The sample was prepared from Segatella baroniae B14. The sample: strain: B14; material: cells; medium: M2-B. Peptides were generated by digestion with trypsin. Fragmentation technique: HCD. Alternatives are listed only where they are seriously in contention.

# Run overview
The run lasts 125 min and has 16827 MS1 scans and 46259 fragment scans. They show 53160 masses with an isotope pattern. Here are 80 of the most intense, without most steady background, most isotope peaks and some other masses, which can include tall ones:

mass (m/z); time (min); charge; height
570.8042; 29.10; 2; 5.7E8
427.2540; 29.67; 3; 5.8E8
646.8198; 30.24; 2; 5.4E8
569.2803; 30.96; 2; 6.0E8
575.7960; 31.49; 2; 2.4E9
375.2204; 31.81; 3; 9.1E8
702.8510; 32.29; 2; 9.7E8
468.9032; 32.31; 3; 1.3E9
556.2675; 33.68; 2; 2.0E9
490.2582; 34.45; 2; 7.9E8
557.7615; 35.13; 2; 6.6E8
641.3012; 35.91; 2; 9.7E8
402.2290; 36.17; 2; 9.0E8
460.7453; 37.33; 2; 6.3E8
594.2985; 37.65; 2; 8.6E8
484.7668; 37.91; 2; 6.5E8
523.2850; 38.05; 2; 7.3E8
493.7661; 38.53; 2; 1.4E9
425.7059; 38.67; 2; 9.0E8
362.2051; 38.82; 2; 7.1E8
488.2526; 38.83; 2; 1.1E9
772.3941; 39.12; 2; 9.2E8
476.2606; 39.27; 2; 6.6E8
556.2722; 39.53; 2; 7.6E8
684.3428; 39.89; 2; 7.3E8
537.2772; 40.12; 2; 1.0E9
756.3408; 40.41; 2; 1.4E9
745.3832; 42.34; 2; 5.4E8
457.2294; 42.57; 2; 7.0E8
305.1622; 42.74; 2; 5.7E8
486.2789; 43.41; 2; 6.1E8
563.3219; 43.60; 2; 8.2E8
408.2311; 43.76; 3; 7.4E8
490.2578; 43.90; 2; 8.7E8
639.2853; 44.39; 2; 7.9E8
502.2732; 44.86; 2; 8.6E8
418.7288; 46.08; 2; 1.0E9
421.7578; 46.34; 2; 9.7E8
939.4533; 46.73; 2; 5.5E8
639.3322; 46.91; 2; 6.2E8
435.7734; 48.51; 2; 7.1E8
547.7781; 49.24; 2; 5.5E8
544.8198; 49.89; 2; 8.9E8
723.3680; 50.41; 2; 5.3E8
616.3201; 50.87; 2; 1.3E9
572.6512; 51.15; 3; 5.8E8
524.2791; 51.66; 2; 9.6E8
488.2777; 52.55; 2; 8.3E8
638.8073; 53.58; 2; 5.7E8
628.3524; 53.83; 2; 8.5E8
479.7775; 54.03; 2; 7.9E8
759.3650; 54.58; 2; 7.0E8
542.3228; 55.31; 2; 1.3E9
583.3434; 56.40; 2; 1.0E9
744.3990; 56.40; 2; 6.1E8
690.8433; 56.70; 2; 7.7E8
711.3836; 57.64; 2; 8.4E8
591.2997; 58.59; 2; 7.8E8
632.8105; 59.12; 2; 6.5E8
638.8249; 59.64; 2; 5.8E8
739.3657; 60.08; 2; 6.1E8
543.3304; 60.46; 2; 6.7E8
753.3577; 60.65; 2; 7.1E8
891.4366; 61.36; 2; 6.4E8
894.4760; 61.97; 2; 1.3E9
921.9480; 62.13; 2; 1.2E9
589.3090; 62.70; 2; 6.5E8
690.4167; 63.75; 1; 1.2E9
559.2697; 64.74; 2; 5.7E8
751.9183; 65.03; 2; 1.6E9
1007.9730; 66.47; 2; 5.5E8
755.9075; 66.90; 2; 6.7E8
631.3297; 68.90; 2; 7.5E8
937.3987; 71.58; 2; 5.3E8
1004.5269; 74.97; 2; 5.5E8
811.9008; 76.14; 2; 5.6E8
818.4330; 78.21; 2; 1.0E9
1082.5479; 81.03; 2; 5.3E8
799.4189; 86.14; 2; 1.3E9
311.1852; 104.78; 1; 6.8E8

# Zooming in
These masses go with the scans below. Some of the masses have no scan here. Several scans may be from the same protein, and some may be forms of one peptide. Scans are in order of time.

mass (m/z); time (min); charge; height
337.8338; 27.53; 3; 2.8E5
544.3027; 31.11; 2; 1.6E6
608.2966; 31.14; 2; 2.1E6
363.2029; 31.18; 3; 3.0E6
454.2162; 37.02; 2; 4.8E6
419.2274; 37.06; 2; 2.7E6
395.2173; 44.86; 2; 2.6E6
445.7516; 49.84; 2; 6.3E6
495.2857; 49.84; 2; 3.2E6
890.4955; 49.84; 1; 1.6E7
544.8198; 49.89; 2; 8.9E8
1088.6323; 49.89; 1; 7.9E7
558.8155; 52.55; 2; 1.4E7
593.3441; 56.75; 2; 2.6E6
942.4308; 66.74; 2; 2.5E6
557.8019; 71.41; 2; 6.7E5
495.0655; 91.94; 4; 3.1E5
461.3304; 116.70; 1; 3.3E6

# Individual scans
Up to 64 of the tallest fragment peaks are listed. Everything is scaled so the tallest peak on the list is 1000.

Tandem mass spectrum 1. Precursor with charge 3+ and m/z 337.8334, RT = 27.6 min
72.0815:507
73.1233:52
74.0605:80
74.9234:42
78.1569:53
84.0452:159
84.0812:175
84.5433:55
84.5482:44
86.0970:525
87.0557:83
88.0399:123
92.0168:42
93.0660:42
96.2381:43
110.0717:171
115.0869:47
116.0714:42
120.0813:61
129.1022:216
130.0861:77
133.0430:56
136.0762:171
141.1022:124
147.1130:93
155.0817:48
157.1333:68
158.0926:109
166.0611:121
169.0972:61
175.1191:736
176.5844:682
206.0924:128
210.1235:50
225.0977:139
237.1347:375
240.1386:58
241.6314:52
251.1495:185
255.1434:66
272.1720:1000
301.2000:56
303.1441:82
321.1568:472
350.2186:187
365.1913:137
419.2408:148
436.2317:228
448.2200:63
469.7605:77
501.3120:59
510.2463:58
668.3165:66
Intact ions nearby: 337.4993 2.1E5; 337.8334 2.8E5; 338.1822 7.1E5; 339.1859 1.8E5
First choice: VHIC[Carbamidomethyl]NDPR with an M+1 precursor
Confidence: highly likely
Source protein: Glycosyl hydrolase, family 57 (PBR_0603, D8DZJ7, Segatella baroniae)
Identified fragments:
| m/z | ion |
|---|---|
| 72.08 | immonium V |
| 86.10 | immonium L/I |
| 87.06 | immonium N |
| 88.04 | immonium D |
| 110.07 | immonium H |
| 133.04 | immonium C(cam) |
| 158.09 | y1-NH3 |
| 175.12 | y1 |
| 237.13 | b2 |
| 251.15 | internal-HI |
| 255.14 | y2-NH3 |
| 272.17 | y2 |
| 350.22 | b3 |
| 510.25 | b4 |

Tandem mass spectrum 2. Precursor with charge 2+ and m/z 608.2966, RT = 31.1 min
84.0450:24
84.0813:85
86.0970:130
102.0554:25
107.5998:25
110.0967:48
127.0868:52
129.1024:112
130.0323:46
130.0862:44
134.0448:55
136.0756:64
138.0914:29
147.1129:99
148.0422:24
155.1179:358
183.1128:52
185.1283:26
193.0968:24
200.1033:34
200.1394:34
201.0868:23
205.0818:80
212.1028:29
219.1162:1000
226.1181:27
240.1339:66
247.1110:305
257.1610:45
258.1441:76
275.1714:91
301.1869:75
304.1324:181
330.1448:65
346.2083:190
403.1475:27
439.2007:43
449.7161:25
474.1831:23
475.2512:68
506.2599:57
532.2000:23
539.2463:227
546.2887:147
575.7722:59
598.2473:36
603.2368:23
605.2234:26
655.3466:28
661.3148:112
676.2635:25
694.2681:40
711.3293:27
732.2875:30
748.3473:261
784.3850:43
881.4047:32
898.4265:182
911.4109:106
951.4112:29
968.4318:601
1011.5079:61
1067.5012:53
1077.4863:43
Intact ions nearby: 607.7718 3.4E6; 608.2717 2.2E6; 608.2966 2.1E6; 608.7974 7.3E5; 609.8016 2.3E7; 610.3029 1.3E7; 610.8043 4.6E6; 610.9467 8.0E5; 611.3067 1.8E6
First choice: KATPQEENLAD
Confidence: highly likely
Source protein: Glycosyl hydrolase, family 57 (PBR_0603, D8DZJ7, Segatella baroniae)
Identified fragments:
| m/z | ion |
|---|---|
| 84.05 | immonium E-H2O |
| 84.08 | immonium K-NH3 |
| 86.10 | immonium L/I |
| 102.06 | immonium E |
| 134.04 | y1 |
| 183.11 | b2-NH3 |
| 200.14 | b2 |
| 205.08 | y2 |
| 301.19 | b3 |
| 449.72 | b8²⁺ |
| 506.26 | b9²⁺ |
| 655.35 | b6 |
| 784.39 | b7 |
| 881.40 | b8-NH3 |
| 898.43 | b8 |
| 1011.51 | b9 |
Looks chimeric with: M[Oxidation]VGYSDAEAQK [z=2] - y1 147.11, b2 247.11, y2 275.17, b3 304.13, y3 346.21, y4 475.25, y5 546.29, y6 661.31, y7 748.35, y8 911.41, y9 968.43, y10 1067.50

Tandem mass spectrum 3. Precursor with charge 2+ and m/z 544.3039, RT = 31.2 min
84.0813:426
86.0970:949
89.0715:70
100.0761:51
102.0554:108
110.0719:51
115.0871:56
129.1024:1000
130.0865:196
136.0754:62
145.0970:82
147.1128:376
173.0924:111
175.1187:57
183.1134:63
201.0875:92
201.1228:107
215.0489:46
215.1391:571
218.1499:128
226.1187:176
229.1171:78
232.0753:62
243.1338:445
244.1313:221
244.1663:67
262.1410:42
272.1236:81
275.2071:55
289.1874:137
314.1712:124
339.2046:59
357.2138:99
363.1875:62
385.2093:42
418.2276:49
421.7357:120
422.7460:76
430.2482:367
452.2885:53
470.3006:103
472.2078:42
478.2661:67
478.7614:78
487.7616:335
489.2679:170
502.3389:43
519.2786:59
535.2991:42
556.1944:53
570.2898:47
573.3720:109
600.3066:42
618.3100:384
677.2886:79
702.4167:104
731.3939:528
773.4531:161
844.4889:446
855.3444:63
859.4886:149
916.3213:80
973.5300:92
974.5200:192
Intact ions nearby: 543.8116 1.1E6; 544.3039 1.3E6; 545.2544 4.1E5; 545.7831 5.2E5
First choice: IDKLEAEAAK
Confidence: almost certain
Source protein: Glycosyl hydrolase, family 57 (PBR_0603, D8DZJ7, Segatella baroniae)
Identified fragments:
| m/z | ion |
|---|---|
| 84.08 | immonium K-NH3 |
| 86.10 | immonium L/I |
| 102.06 | immonium E |
| 129.10 | y1-H2O |
| 130.09 | y1-NH3 |
| 147.11 | y1 |
| 173.09 | internal-EA-CO |
| 201.09 | internal-EA |
| 201.12 | a2 |
| 218.15 | y2 |
| 229.12 | b2 |
| 244.13 | internal-DK |
| 272.12 | internal-AEA |
| 289.19 | y3 |
| 339.20 | b3-H2O |
| 357.21 | b3 |
| 418.23 | y4 |
| 421.74 | y8-NH3²⁺ |
| 430.25 | y8²⁺ |
| 452.29 | b4-H2O |
| 470.30 | b4 |
| 478.76 | y9-H2O²⁺ |
| 487.76 | y9²⁺ |
| 489.27 | y5 |
| 535.30 | parent-H2O²⁺ |
| 618.31 | y6 |
| 731.39 | y7 |
| 859.49 | y8 |
| 974.52 | y9 |
Looks chimeric with: LEAAEANLKK [z=2] - b2 243.13, y2 275.21, b3 314.17, b4 385.21, y4 502.34, y5 573.37, y6 702.42, y7 773.45, y8 844.49, y9 973.53

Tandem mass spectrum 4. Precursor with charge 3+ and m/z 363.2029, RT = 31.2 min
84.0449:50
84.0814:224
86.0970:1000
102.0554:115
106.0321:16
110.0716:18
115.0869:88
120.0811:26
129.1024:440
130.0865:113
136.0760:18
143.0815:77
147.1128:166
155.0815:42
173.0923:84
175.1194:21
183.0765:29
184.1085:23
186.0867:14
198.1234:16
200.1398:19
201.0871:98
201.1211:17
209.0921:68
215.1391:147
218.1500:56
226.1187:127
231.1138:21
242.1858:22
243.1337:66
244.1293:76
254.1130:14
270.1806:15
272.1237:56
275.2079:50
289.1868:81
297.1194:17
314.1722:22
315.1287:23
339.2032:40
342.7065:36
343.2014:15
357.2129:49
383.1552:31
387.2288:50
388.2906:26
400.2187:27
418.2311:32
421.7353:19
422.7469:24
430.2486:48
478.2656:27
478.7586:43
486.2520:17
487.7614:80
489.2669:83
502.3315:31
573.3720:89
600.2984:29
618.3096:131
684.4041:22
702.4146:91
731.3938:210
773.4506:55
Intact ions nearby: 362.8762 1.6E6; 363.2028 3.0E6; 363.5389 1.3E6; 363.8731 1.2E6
The same neutral mass as scan 3, in a different charge state and at about the same time. The peaks in common include scan 3's y2, y3, y4, y5, y6, y7, y8²⁺ and y9²⁺.
First choice: IDKLEAEAAK
Confidence: almost certain
Source protein: Glycosyl hydrolase, family 57 (PBR_0603, D8DZJ7, Segatella baroniae)
Identified fragments:
| m/z | ion |
|---|---|
| 84.04 | immonium E-H2O |
| 84.08 | immonium K-NH3 |
| 86.10 | immonium L/I |
| 102.06 | immonium E |
| 115.09 | internal-AA-CO |
| 129.10 | y1-H2O |
| 130.09 | y1-NH3 |
| 143.08 | internal-AA |
| 147.11 | y1 |
| 173.09 | internal-EA-CO |
| 183.08 | internal-EA-H2O |
| 200.14 | y2-H2O |
| 201.09 | internal-EA |
| 201.12 | a2 |
| 218.15 | y2 |
| 242.19 | internal-KL |
| 244.13 | internal-DK |
| 254.11 | internal-AEA-H2O |
| 272.12 | internal-AEA |
| 289.19 | y3 |
| 339.20 | b3-H2O |
| 357.21 | b3 |
| 400.22 | y4-H2O |
| 418.23 | y4 |
| 421.74 | y8-NH3²⁺ |
| 430.25 | y8²⁺ |
| 478.76 | y9-H2O²⁺ |
| 487.76 | y9²⁺ |
| 489.27 | y5 |
| 600.30 | y6-H2O |
| 618.31 | y6 |
| 731.39 | y7 |
Looks chimeric with: LEAAEANLKK [z=3] - b2 243.13, y2 275.21, b3 314.17, y3 388.29, y4 502.33, y5 573.37, y6 702.41, y7 773.45

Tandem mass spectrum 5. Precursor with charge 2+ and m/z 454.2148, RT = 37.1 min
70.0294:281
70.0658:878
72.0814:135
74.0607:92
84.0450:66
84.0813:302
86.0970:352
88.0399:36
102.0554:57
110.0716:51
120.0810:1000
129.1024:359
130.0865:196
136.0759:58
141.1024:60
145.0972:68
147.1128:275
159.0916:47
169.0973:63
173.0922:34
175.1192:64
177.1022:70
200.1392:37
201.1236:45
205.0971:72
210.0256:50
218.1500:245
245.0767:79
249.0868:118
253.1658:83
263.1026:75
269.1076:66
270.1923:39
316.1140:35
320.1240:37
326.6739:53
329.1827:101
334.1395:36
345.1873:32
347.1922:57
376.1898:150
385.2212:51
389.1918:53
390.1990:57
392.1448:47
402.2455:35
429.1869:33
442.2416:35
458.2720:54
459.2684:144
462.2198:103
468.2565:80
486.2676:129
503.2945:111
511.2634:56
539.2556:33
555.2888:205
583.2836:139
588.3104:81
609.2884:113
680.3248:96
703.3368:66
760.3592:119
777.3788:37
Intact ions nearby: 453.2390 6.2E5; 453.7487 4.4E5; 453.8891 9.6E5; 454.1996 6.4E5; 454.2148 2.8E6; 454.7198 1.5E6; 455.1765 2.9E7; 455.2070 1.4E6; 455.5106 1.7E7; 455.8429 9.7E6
First choice: FGDEGLNR
Confidence: almost certain
Source protein: Hdig domain protein (PBR_1819, D8DUR8, Segatella baroniae)
Identified fragments:
| m/z | ion |
|---|---|
| 84.05 | immonium E-H2O |
| 86.10 | immonium L/I |
| 88.04 | immonium D |
| 102.06 | immonium E |
| 120.08 | immonium F |
| 175.12 | y1 |
| 177.10 | a2 |
| 205.10 | b2 |
| 320.12 | b3 |
| 385.22 | y3-NH3 |
| 402.25 | y3 |
| 442.24 | y4-NH3 |
| 459.27 | y4 |
| 588.31 | y5 |
| 703.34 | y6 |
| 760.36 | y7 |

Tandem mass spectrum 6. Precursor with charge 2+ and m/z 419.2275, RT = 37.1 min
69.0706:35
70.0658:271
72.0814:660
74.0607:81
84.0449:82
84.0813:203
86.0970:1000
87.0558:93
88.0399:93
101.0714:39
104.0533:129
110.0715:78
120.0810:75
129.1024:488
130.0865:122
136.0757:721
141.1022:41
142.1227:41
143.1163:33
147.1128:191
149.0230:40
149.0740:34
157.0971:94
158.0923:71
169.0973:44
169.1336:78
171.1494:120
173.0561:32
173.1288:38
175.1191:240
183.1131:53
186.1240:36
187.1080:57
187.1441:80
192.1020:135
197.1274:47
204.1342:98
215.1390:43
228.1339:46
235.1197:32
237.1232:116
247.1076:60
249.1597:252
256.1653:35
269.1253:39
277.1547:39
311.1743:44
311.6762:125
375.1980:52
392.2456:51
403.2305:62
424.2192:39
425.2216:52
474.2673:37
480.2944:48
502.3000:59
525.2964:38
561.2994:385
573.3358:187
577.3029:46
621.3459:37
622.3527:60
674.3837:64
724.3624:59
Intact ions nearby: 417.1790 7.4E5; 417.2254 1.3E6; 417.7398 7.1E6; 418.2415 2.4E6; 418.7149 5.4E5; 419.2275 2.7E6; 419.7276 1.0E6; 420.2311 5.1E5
First choice: LYSVAER
Confidence: more likely than not
Source protein: Glycosyl hydrolase, family 57 (PBR_0603, D8DZJ7, Segatella baroniae), if the peptide is right
Identified fragments:
| m/z | ion |
|---|---|
| 72.08 | immonium V |
| 84.04 | immonium E-H2O |
| 86.10 | immonium L/I |
| 136.08 | immonium Y |
| 158.09 | y1-NH3 |
| 169.10 | internal-SV-H2O |
| 175.12 | y1 |
| 187.11 | internal-SV |
| 249.16 | a2 |
| 277.15 | b2 |
| 375.20 | y3 |
| 474.27 | y4 |
| 561.30 | y5 |
| 724.36 | y6 |

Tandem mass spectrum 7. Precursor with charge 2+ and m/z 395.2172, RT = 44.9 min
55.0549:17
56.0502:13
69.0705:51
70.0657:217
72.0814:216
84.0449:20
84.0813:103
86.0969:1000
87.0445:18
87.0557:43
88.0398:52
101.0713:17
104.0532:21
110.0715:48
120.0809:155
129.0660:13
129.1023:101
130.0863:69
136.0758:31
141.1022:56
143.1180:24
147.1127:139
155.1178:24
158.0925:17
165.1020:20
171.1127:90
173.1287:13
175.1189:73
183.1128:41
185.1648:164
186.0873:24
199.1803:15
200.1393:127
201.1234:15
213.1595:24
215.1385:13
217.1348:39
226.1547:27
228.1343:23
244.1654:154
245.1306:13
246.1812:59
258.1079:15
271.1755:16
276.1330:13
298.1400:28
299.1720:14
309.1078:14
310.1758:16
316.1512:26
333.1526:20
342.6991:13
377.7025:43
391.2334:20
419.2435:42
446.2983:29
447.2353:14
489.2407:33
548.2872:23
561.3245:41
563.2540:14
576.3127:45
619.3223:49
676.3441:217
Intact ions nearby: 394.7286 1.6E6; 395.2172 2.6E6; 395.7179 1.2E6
First choice: IGAEMLR
Confidence: almost certain
Source protein: Hdig domain protein (PBR_1819, D8DUR8, Segatella baroniae)
Identified fragments:
| m/z | ion |
|---|---|
| 84.04 | immonium E-H2O |
| 86.10 | immonium L/I |
| 104.05 | immonium M |
| 143.12 | a2 |
| 158.09 | y1-NH3 |
| 171.11 | b2 |
| 175.12 | y1 |
| 258.11 | internal-GAE |
| 271.18 | y2-NH3 |
| 419.24 | y3 |
| 548.29 | y4 |
| 619.32 | y5 |
| 676.34 | y6 |

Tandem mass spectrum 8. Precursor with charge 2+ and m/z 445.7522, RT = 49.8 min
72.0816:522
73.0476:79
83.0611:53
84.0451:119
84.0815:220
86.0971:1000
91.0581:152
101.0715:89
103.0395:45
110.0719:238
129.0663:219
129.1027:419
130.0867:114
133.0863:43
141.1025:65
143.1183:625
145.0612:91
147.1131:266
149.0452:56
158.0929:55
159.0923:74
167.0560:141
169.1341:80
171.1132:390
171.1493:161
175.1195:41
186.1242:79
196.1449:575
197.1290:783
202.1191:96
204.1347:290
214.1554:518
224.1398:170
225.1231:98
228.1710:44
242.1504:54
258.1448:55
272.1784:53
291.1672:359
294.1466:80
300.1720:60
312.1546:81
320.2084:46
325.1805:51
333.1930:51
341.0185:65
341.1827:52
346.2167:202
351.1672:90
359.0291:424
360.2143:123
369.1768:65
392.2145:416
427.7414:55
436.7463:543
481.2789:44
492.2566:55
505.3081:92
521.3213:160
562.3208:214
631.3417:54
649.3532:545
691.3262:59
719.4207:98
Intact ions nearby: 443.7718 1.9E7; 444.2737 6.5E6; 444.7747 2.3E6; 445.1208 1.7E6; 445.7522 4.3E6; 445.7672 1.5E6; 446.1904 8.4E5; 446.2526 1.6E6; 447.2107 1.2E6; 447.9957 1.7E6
First choice: QISGLTSGK
Confidence: almost certain
Source protein: Putative lipoprotein (PBR_1964, D8DWD4, Segatella baroniae)
Identified fragments:
| m/z | ion |
|---|---|
| 84.05 | immonium Q-NH3 |
| 84.08 | immonium K-NH3 |
| 86.10 | immonium L/I |
| 101.07 | a1 |
| 129.10 | y1-H2O |
| 130.09 | y1-NH3 |
| 143.12 | internal-GL-CO |
| 145.06 | internal-SG |
| 147.11 | y1 |
| 171.11 | internal-GL |
| 186.12 | y2-H2O |
| 204.13 | y2 |
| 214.16 | a2 |
| 224.14 | b2-H2O |
| 225.12 | b2-NH3 |
| 242.15 | b2 |
| 258.14 | internal-ISG |
| 291.17 | y3 |
| 312.15 | b3-NH3 |
| 325.18 | y7²⁺ |
| 369.18 | b4-NH3 |
| 392.21 | y4 |
| 436.75 | parent-H2O²⁺ |
| 481.28 | b5-H2O |
| 562.32 | y6 |
| 631.34 | y7-H2O |
| 649.35 | y7 |

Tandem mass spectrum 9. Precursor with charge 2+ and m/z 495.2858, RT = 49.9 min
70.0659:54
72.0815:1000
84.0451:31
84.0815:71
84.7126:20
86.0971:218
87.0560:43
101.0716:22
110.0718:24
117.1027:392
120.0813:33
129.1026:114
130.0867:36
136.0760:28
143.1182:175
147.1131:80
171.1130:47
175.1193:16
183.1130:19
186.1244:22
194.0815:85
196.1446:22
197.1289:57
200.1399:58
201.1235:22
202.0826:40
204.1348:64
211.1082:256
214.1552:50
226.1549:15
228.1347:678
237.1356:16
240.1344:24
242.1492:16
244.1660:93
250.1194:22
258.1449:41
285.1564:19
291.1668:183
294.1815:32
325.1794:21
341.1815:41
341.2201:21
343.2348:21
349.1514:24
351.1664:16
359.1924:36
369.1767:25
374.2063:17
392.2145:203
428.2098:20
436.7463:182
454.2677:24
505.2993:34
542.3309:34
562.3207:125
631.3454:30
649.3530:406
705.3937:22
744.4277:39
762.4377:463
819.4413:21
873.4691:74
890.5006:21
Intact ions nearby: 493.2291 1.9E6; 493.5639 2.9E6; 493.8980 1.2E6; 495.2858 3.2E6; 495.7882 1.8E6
Against scan 8, the neutral mass is about 99.07 Da heavier. The two peak together, so the shorter may have broken off the longer in the ion source. Shared peaks include scan 8's y1, y2, y3, y4, y6, y7 and y7²⁺. Shifted by that mass: that scan's b2 to 341.22 (b3 here).
First choice: VQISGLTSGK
Confidence: almost certain
Source protein: Putative lipoprotein (PBR_1964, D8DWD4, Segatella baroniae)
Identified fragments:
| m/z | ion |
|---|---|
| 72.08 | immonium V |
| 84.05 | immonium Q-NH3 |
| 84.08 | immonium K-NH3 |
| 86.10 | immonium L/I |
| 101.07 | immonium Q |
| 129.10 | y1-H2O |
| 130.09 | y1-NH3 |
| 143.12 | internal-GL-CO |
| 147.11 | y1 |
| 171.11 | internal-GL |
| 183.11 | internal-IS-H2O |
| 186.12 | y2-H2O |
| 200.14 | a2 |
| 201.12 | internal-IS |
| 204.13 | y2 |
| 211.11 | b2-NH3 |
| 214.16 | internal-QI-CO |
| 228.13 | b2 |
| 240.13 | internal-ISG-H2O |
| 242.15 | internal-QI |
| 258.14 | internal-ISG |
| 291.17 | y3 |
| 325.18 | y7²⁺ |
| 341.22 | b3 |
| 359.19 | internal-SGLT |
| 374.21 | y4-H2O |
| 392.21 | y4 |
| 436.75 | y9-H2O²⁺ |
| 505.30 | y5 |
| 562.32 | y6 |
| 631.35 | y7-H2O |
| 649.35 | y7 |
| 744.43 | y8-H2O |
| 762.44 | y8 |
| 873.47 | y9-NH3 |
| 890.50 | y9 |

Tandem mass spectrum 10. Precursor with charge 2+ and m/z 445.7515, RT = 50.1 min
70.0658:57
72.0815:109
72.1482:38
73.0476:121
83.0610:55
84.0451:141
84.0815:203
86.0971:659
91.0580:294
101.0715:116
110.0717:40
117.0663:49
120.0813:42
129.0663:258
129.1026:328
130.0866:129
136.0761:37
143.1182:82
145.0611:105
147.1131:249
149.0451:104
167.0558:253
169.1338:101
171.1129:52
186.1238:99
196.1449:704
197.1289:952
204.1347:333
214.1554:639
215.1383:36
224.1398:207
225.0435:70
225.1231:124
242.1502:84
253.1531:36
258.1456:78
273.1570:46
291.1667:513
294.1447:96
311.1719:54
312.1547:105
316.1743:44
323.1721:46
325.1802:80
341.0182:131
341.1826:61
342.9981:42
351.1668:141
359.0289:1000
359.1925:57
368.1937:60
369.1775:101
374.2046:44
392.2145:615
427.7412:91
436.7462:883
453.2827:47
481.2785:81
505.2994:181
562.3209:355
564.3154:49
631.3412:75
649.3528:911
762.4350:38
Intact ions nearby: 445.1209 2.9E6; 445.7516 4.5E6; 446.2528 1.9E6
Same precursor as scan 8 and at about the same time. The peaks in common include scan 8's b2, y1, y2, y3, y4, y6, y7 and y7²⁺.
First choice: QISGLTSGK
Confidence: almost certain
Source protein: Putative lipoprotein (PBR_1964, D8DWD4, Segatella baroniae)
Identified fragments:
| m/z | ion |
|---|---|
| 84.05 | immonium Q-NH3 |
| 84.08 | immonium K-NH3 |
| 86.10 | immonium L/I |
| 101.07 | a1 |
| 117.07 | internal-SG-CO |
| 129.10 | y1-H2O |
| 130.09 | y1-NH3 |
| 143.12 | internal-GL-CO |
| 145.06 | internal-SG |
| 147.11 | y1 |
| 171.11 | internal-GL |
| 186.12 | y2-H2O |
| 197.13 | internal-LT-H2O |
| 204.13 | y2 |
| 214.16 | a2 |
| 215.14 | internal-LT |
| 224.14 | b2-H2O |
| 225.12 | b2-NH3 |
| 242.15 | b2 |
| 253.15 | y5²⁺ |
| 258.15 | internal-ISG |
| 273.16 | y3-H2O |
| 291.17 | y3 |
| 311.17 | b3-H2O |
| 312.15 | b3-NH3 |
| 316.17 | y7-H2O²⁺ |
| 325.18 | y7²⁺ |
| 359.19 | internal-SGLT |
| 368.19 | b4-H2O |
| 369.18 | b4-NH3 |
| 374.20 | y4-H2O |
| 392.21 | y4 |
| 436.75 | parent-H2O²⁺ |
| 481.28 | b5-H2O |
| 505.30 | y5 |
| 562.32 | y6 |
| 631.34 | y7-H2O |
| 649.35 | y7 |
| 762.44 | y8 |

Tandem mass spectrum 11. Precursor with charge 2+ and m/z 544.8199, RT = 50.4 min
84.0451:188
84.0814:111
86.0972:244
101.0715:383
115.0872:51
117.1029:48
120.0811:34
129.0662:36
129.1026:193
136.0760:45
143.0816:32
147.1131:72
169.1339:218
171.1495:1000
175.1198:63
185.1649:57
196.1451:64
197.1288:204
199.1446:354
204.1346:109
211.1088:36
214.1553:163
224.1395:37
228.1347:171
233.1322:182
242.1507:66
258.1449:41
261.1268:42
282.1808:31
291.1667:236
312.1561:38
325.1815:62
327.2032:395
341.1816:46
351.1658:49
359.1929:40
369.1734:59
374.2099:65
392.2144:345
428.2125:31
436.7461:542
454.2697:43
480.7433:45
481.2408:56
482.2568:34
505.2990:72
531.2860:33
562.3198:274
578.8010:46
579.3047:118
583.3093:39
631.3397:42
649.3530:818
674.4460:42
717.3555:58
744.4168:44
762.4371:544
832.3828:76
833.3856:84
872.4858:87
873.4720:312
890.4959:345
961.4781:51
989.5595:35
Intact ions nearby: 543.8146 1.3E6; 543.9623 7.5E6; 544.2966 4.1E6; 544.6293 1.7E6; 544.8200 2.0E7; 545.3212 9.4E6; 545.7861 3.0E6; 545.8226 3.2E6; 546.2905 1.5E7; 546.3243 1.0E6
Compared with scan 9, this peptide measures about 99.07 Da heavier. The peaks in common include scan 9's y3, y4, y5, y6, y7, y7²⁺, y8 and y9. Shifted by that mass: scan 9's b2 to 327.20 (b3 here).
First choice: VVQISGLTSGK
Confidence: almost certain
Source protein: Putative lipoprotein (PBR_1964, D8DWD4, Segatella baroniae)
Identified fragments:
| m/z | ion |
|---|---|
| 84.05 | immonium Q-NH3 |
| 84.08 | immonium K-NH3 |
| 86.10 | immonium L/I |
| 101.07 | immonium Q |
| 129.10 | y1-H2O |
| 147.11 | y1 |
| 171.15 | a2 |
| 199.14 | b2 |
| 204.13 | y2 |
| 214.16 | internal-QI-CO |
| 228.13 | internal-VQ |
| 242.15 | internal-QI |
| 258.14 | internal-ISG |
| 291.17 | y3 |
| 325.18 | y7²⁺ |
| 327.20 | b3 |
| 359.19 | internal-SGLT |
| 392.21 | y4 |
| 436.75 | y9-H2O²⁺ |
| 505.30 | y5 |
| 562.32 | y6 |
| 631.34 | y7-H2O |
| 649.35 | y7 |
| 762.44 | y8 |
| 872.49 | y9-H2O |
| 873.47 | y9-NH3 |
| 890.50 | y9 |
| 989.56 | y10 |
Looks chimeric with: M[Oxidation]IIVPVKDGENIER [z=3] - y1 175.12, b2 261.13, b3 374.21, y4 531.29, y6 717.36, y7 832.38

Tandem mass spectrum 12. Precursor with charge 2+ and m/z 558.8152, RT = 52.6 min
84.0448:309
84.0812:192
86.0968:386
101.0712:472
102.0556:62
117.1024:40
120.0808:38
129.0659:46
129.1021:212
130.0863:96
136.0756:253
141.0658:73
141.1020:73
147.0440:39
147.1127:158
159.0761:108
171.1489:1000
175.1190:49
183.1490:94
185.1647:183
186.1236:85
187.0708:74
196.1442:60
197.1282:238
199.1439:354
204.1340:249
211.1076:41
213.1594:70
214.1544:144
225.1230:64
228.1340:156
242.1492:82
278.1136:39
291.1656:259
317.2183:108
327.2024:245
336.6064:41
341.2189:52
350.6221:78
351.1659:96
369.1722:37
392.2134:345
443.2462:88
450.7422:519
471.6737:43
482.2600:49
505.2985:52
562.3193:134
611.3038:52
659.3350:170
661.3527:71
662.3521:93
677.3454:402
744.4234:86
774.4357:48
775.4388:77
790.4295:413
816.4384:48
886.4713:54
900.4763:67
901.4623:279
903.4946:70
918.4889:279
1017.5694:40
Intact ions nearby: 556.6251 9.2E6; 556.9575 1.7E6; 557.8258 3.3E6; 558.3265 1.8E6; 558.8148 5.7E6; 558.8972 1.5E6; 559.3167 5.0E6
Relative to scan 11, this peptide measures about 27.99 Da heavier. Shared peaks include scan 11's b2, b3, y1, y2, y3, y4, y5 and y6. Moved by the same mass: that scan's y7 to 677.35, y8 to 790.43, y9 to 918.49.
First choice: VVQIS[Formyl]GLTSGK
Confidence: highly likely
Source protein: Putative lipoprotein (PBR_1964, D8DWD4, Segatella baroniae)
Identified fragments:
| m/z | ion |
|---|---|
| 84.04 | immonium Q-NH3 |
| 84.08 | immonium K-NH3 |
| 86.10 | immonium L/I |
| 101.07 | immonium Q |
| 129.10 | y1-H2O |
| 130.09 | y1-NH3 |
| 147.11 | y1 |
| 171.15 | a2 |
| 186.12 | y2-H2O |
| 199.14 | b2 |
| 204.13 | y2 |
| 214.15 | internal-QI-CO |
| 228.13 | internal-VQ |
| 242.15 | internal-QI |
| 291.17 | y3 |
| 327.20 | b3 |
| 341.22 | internal-VQI |
| 392.21 | y4 |
| 450.74 | y9-H2O²⁺ |
| 505.30 | y5 |
| 562.32 | y6 |
| 659.34 | y7-H2O |
| 677.35 | y7 |
| 790.43 | y8 |
| 900.48 | y9-H2O |
| 901.46 | y9-NH3 |
| 918.49 | y9 |

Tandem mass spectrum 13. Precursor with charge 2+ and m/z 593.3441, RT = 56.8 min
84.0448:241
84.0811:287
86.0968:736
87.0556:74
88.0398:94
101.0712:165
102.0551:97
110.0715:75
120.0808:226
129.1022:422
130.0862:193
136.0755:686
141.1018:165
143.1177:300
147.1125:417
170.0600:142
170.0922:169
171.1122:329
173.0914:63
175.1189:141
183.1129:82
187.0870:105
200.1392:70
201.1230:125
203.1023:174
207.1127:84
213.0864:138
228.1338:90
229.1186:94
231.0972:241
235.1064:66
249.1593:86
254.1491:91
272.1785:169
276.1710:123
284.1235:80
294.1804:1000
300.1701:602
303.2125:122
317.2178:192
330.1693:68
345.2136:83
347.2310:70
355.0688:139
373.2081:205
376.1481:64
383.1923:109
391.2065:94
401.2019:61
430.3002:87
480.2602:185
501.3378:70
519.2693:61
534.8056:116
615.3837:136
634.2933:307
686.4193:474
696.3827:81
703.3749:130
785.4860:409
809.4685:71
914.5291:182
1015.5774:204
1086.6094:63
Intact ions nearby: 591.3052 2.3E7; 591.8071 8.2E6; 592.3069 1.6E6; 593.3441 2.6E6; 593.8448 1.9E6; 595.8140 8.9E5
First choice: VATEVANAIGLK
Confidence: almost certain
Source protein: Ribosomal RNA small subunit methyltransferase G (gidB, D8DYY6, Segatella baroniae)
Identified fragments:
| m/z | ion |
|---|---|
| 84.04 | immonium E-H2O |
| 84.08 | immonium K-NH3 |
| 86.10 | immonium L/I |
| 87.06 | immonium N |
| 102.06 | immonium E |
| 129.10 | y1-H2O |
| 130.09 | y1-NH3 |
| 143.12 | a2 |
| 147.11 | y1 |
| 171.11 | b2 |
| 254.15 | b3-H2O |
| 317.22 | y3 |
| 373.21 | a4 |
| 383.19 | b4-H2O |
| 401.20 | b4 |
| 430.30 | y4 |
| 501.34 | y5 |
| 534.81 | y11-H2O²⁺ |
| 615.38 | y6 |
| 686.42 | y7 |
| 785.49 | y8 |
| 914.53 | y9 |
| 1015.58 | y10 |
| 1086.61 | y11 |

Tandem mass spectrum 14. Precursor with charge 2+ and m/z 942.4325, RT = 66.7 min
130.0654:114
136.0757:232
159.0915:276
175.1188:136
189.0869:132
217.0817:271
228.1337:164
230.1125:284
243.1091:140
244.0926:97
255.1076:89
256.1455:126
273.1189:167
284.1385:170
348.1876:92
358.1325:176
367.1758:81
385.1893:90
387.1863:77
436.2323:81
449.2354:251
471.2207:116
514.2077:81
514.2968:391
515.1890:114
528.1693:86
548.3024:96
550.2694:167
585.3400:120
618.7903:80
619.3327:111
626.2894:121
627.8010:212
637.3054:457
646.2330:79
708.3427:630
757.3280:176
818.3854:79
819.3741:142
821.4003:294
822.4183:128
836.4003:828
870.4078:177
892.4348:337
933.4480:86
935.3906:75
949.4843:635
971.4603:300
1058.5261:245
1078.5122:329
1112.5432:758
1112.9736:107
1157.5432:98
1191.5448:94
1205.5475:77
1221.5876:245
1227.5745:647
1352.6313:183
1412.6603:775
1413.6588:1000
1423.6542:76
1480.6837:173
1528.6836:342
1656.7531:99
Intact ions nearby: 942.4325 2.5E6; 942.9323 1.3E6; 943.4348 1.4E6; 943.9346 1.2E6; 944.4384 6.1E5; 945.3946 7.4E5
First choice: INQDWDYLQASNNFR
Confidence: almost certain
Source protein: Glycosyl hydrolase, family 57 (PBR_0603, D8DZJ7, Segatella baroniae)
Identified fragments:
| m/z | ion |
|---|---|
| 136.08 | immonium Y |
| 159.09 | immonium W |
| 175.12 | y1 |
| 228.13 | b2 |
| 243.11 | internal-NQ |
| 244.09 | internal-QD |
| 255.11 | internal-ASN-H2O |
| 273.12 | internal-ASN |
| 436.23 | y3 |
| 471.22 | b4 |
| 550.27 | y4 |
| 637.31 | y5 |
| 708.34 | y6 |
| 818.39 | y7-H2O |
| 819.37 | y7-NH3 |
| 836.40 | y7 |
| 935.39 | b7 |
| 949.48 | y8 |
| 1112.54 | y9 |
| 1227.57 | y10 |
| 1413.66 | y11 |
| 1528.68 | y12 |
| 1656.75 | y13 |
Looks chimeric with: SELGYSWSYDKTDNVWASDAVTNSK [z=3] - b2 217.08, y3 348.19, b4 387.19, y4 449.24, y5 548.30, y8 821.40, y9 892.43, y10 1078.51

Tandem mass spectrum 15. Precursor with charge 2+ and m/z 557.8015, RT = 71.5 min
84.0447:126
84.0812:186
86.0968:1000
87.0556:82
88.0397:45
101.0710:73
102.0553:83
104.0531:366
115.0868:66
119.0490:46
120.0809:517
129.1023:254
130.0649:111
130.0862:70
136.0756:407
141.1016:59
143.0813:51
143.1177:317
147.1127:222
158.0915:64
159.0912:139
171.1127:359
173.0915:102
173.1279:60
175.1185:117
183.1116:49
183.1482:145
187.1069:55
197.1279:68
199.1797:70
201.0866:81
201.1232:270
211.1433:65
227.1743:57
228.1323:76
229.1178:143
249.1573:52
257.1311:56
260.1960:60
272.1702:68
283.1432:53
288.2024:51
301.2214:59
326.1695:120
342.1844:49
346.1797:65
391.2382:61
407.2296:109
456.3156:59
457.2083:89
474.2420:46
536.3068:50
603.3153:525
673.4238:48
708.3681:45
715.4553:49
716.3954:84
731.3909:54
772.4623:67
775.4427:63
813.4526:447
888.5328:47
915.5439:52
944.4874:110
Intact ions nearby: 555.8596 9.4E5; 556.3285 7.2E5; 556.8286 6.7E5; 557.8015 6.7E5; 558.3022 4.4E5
First choice: AVMPLPDLMK
Confidence: almost certain
Source protein: Ribosomal RNA small subunit methyltransferase G (gidB, D8DYY6, Segatella baroniae)
Identified fragments:
| m/z | ion |
|---|---|
| 84.08 | immonium K-NH3 |
| 86.10 | immonium L/I |
| 88.04 | immonium D |
| 104.05 | immonium M |
| 129.10 | y1-H2O |
| 130.09 | y1-NH3 |
| 143.12 | a2 |
| 147.11 | y1 |
| 171.11 | b2 |
| 183.15 | internal-PL-CO |
| 201.12 | internal-DL-CO |
| 211.14 | internal-PL |
| 229.12 | internal-DL |
| 326.17 | internal-LPD |
| 342.18 | internal-MPL |
| 391.24 | y3 |
| 407.23 | y7²⁺ |
| 457.21 | internal-PDLM |
| 536.31 | internal-PLPDL |
| 603.32 | y5 |
| 716.40 | y6 |
| 813.45 | y7 |
| 944.49 | y8 |

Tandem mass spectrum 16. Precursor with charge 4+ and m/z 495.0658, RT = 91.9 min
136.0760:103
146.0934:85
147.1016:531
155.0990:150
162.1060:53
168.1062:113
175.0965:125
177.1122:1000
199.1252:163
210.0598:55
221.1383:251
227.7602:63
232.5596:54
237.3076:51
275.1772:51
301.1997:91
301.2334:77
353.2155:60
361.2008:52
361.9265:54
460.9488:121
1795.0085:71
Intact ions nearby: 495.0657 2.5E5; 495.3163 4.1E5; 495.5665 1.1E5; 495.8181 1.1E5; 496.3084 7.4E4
First choice: unassigned

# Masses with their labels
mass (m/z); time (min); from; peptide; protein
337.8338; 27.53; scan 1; VHIC[Carbamidomethyl]NDPR with an M+1 precursor; Glycosyl hydrolase, family 57 (D8DZJ7)
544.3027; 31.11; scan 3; IDKLEAEAAK; Glycosyl hydrolase, family 57 (D8DZJ7)
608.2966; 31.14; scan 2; KATPQEENLAD; Glycosyl hydrolase, family 57 (D8DZJ7)
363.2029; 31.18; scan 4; IDKLEAEAAK; Glycosyl hydrolase, family 57 (D8DZJ7)
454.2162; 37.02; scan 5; FGDEGLNR; Hdig domain protein (D8DUR8)
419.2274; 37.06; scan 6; LYSVAER (uncertain); Glycosyl hydrolase, family 57 (D8DZJ7), if the peptide is right
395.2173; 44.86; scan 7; IGAEMLR; Hdig domain protein (D8DUR8)
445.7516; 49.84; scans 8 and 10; QISGLTSGK; Putative lipoprotein (D8DWD4)
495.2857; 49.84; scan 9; VQISGLTSGK; Putative lipoprotein (D8DWD4)
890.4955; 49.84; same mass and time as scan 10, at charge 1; QISGLTSGK; Putative lipoprotein (D8DWD4)
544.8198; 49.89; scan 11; VVQISGLTSGK; Putative lipoprotein (D8DWD4)
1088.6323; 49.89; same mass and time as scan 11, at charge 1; VVQISGLTSGK; Putative lipoprotein (D8DWD4)
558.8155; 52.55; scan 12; VVQIS[Formyl]GLTSGK; Putative lipoprotein (D8DWD4)
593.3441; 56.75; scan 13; VATEVANAIGLK; gidB
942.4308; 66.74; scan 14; INQDWDYLQASNNFR; Glycosyl hydrolase, family 57 (D8DZJ7)
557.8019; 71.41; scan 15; AVMPLPDLMK; gidB
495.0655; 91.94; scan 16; not assigned; -
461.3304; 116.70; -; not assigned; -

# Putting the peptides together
- Scans 1, 2, 3, 4 and 14: 4 peptides of Glycosyl hydrolase, family 57 (PBR_0603, D8DZJ7, Segatella baroniae). These scans cover residues 328-350, 428-437 and 462-472 of its 472 residues. Scan 6 may belong here too.
- Scans 5 and 7: 2 peptides of Hdig domain protein (PBR_1819, D8DUR8, Segatella baroniae). These scans cover residues 82-88 and 162-169 of its 179 residues.
- Scans 8, 9, 10, 11 and 12: 3 peptides of Putative lipoprotein (PBR_1964, D8DWD4, Segatella baroniae). These scans cover residues 602-612 of its 637 residues.
- Scans 13 and 15: 2 peptides of Ribosomal RNA small subunit methyltransferase G (gidB, D8DYY6, Segatella baroniae). These scans cover residues 84-95 and 118-127 of its 189 residues.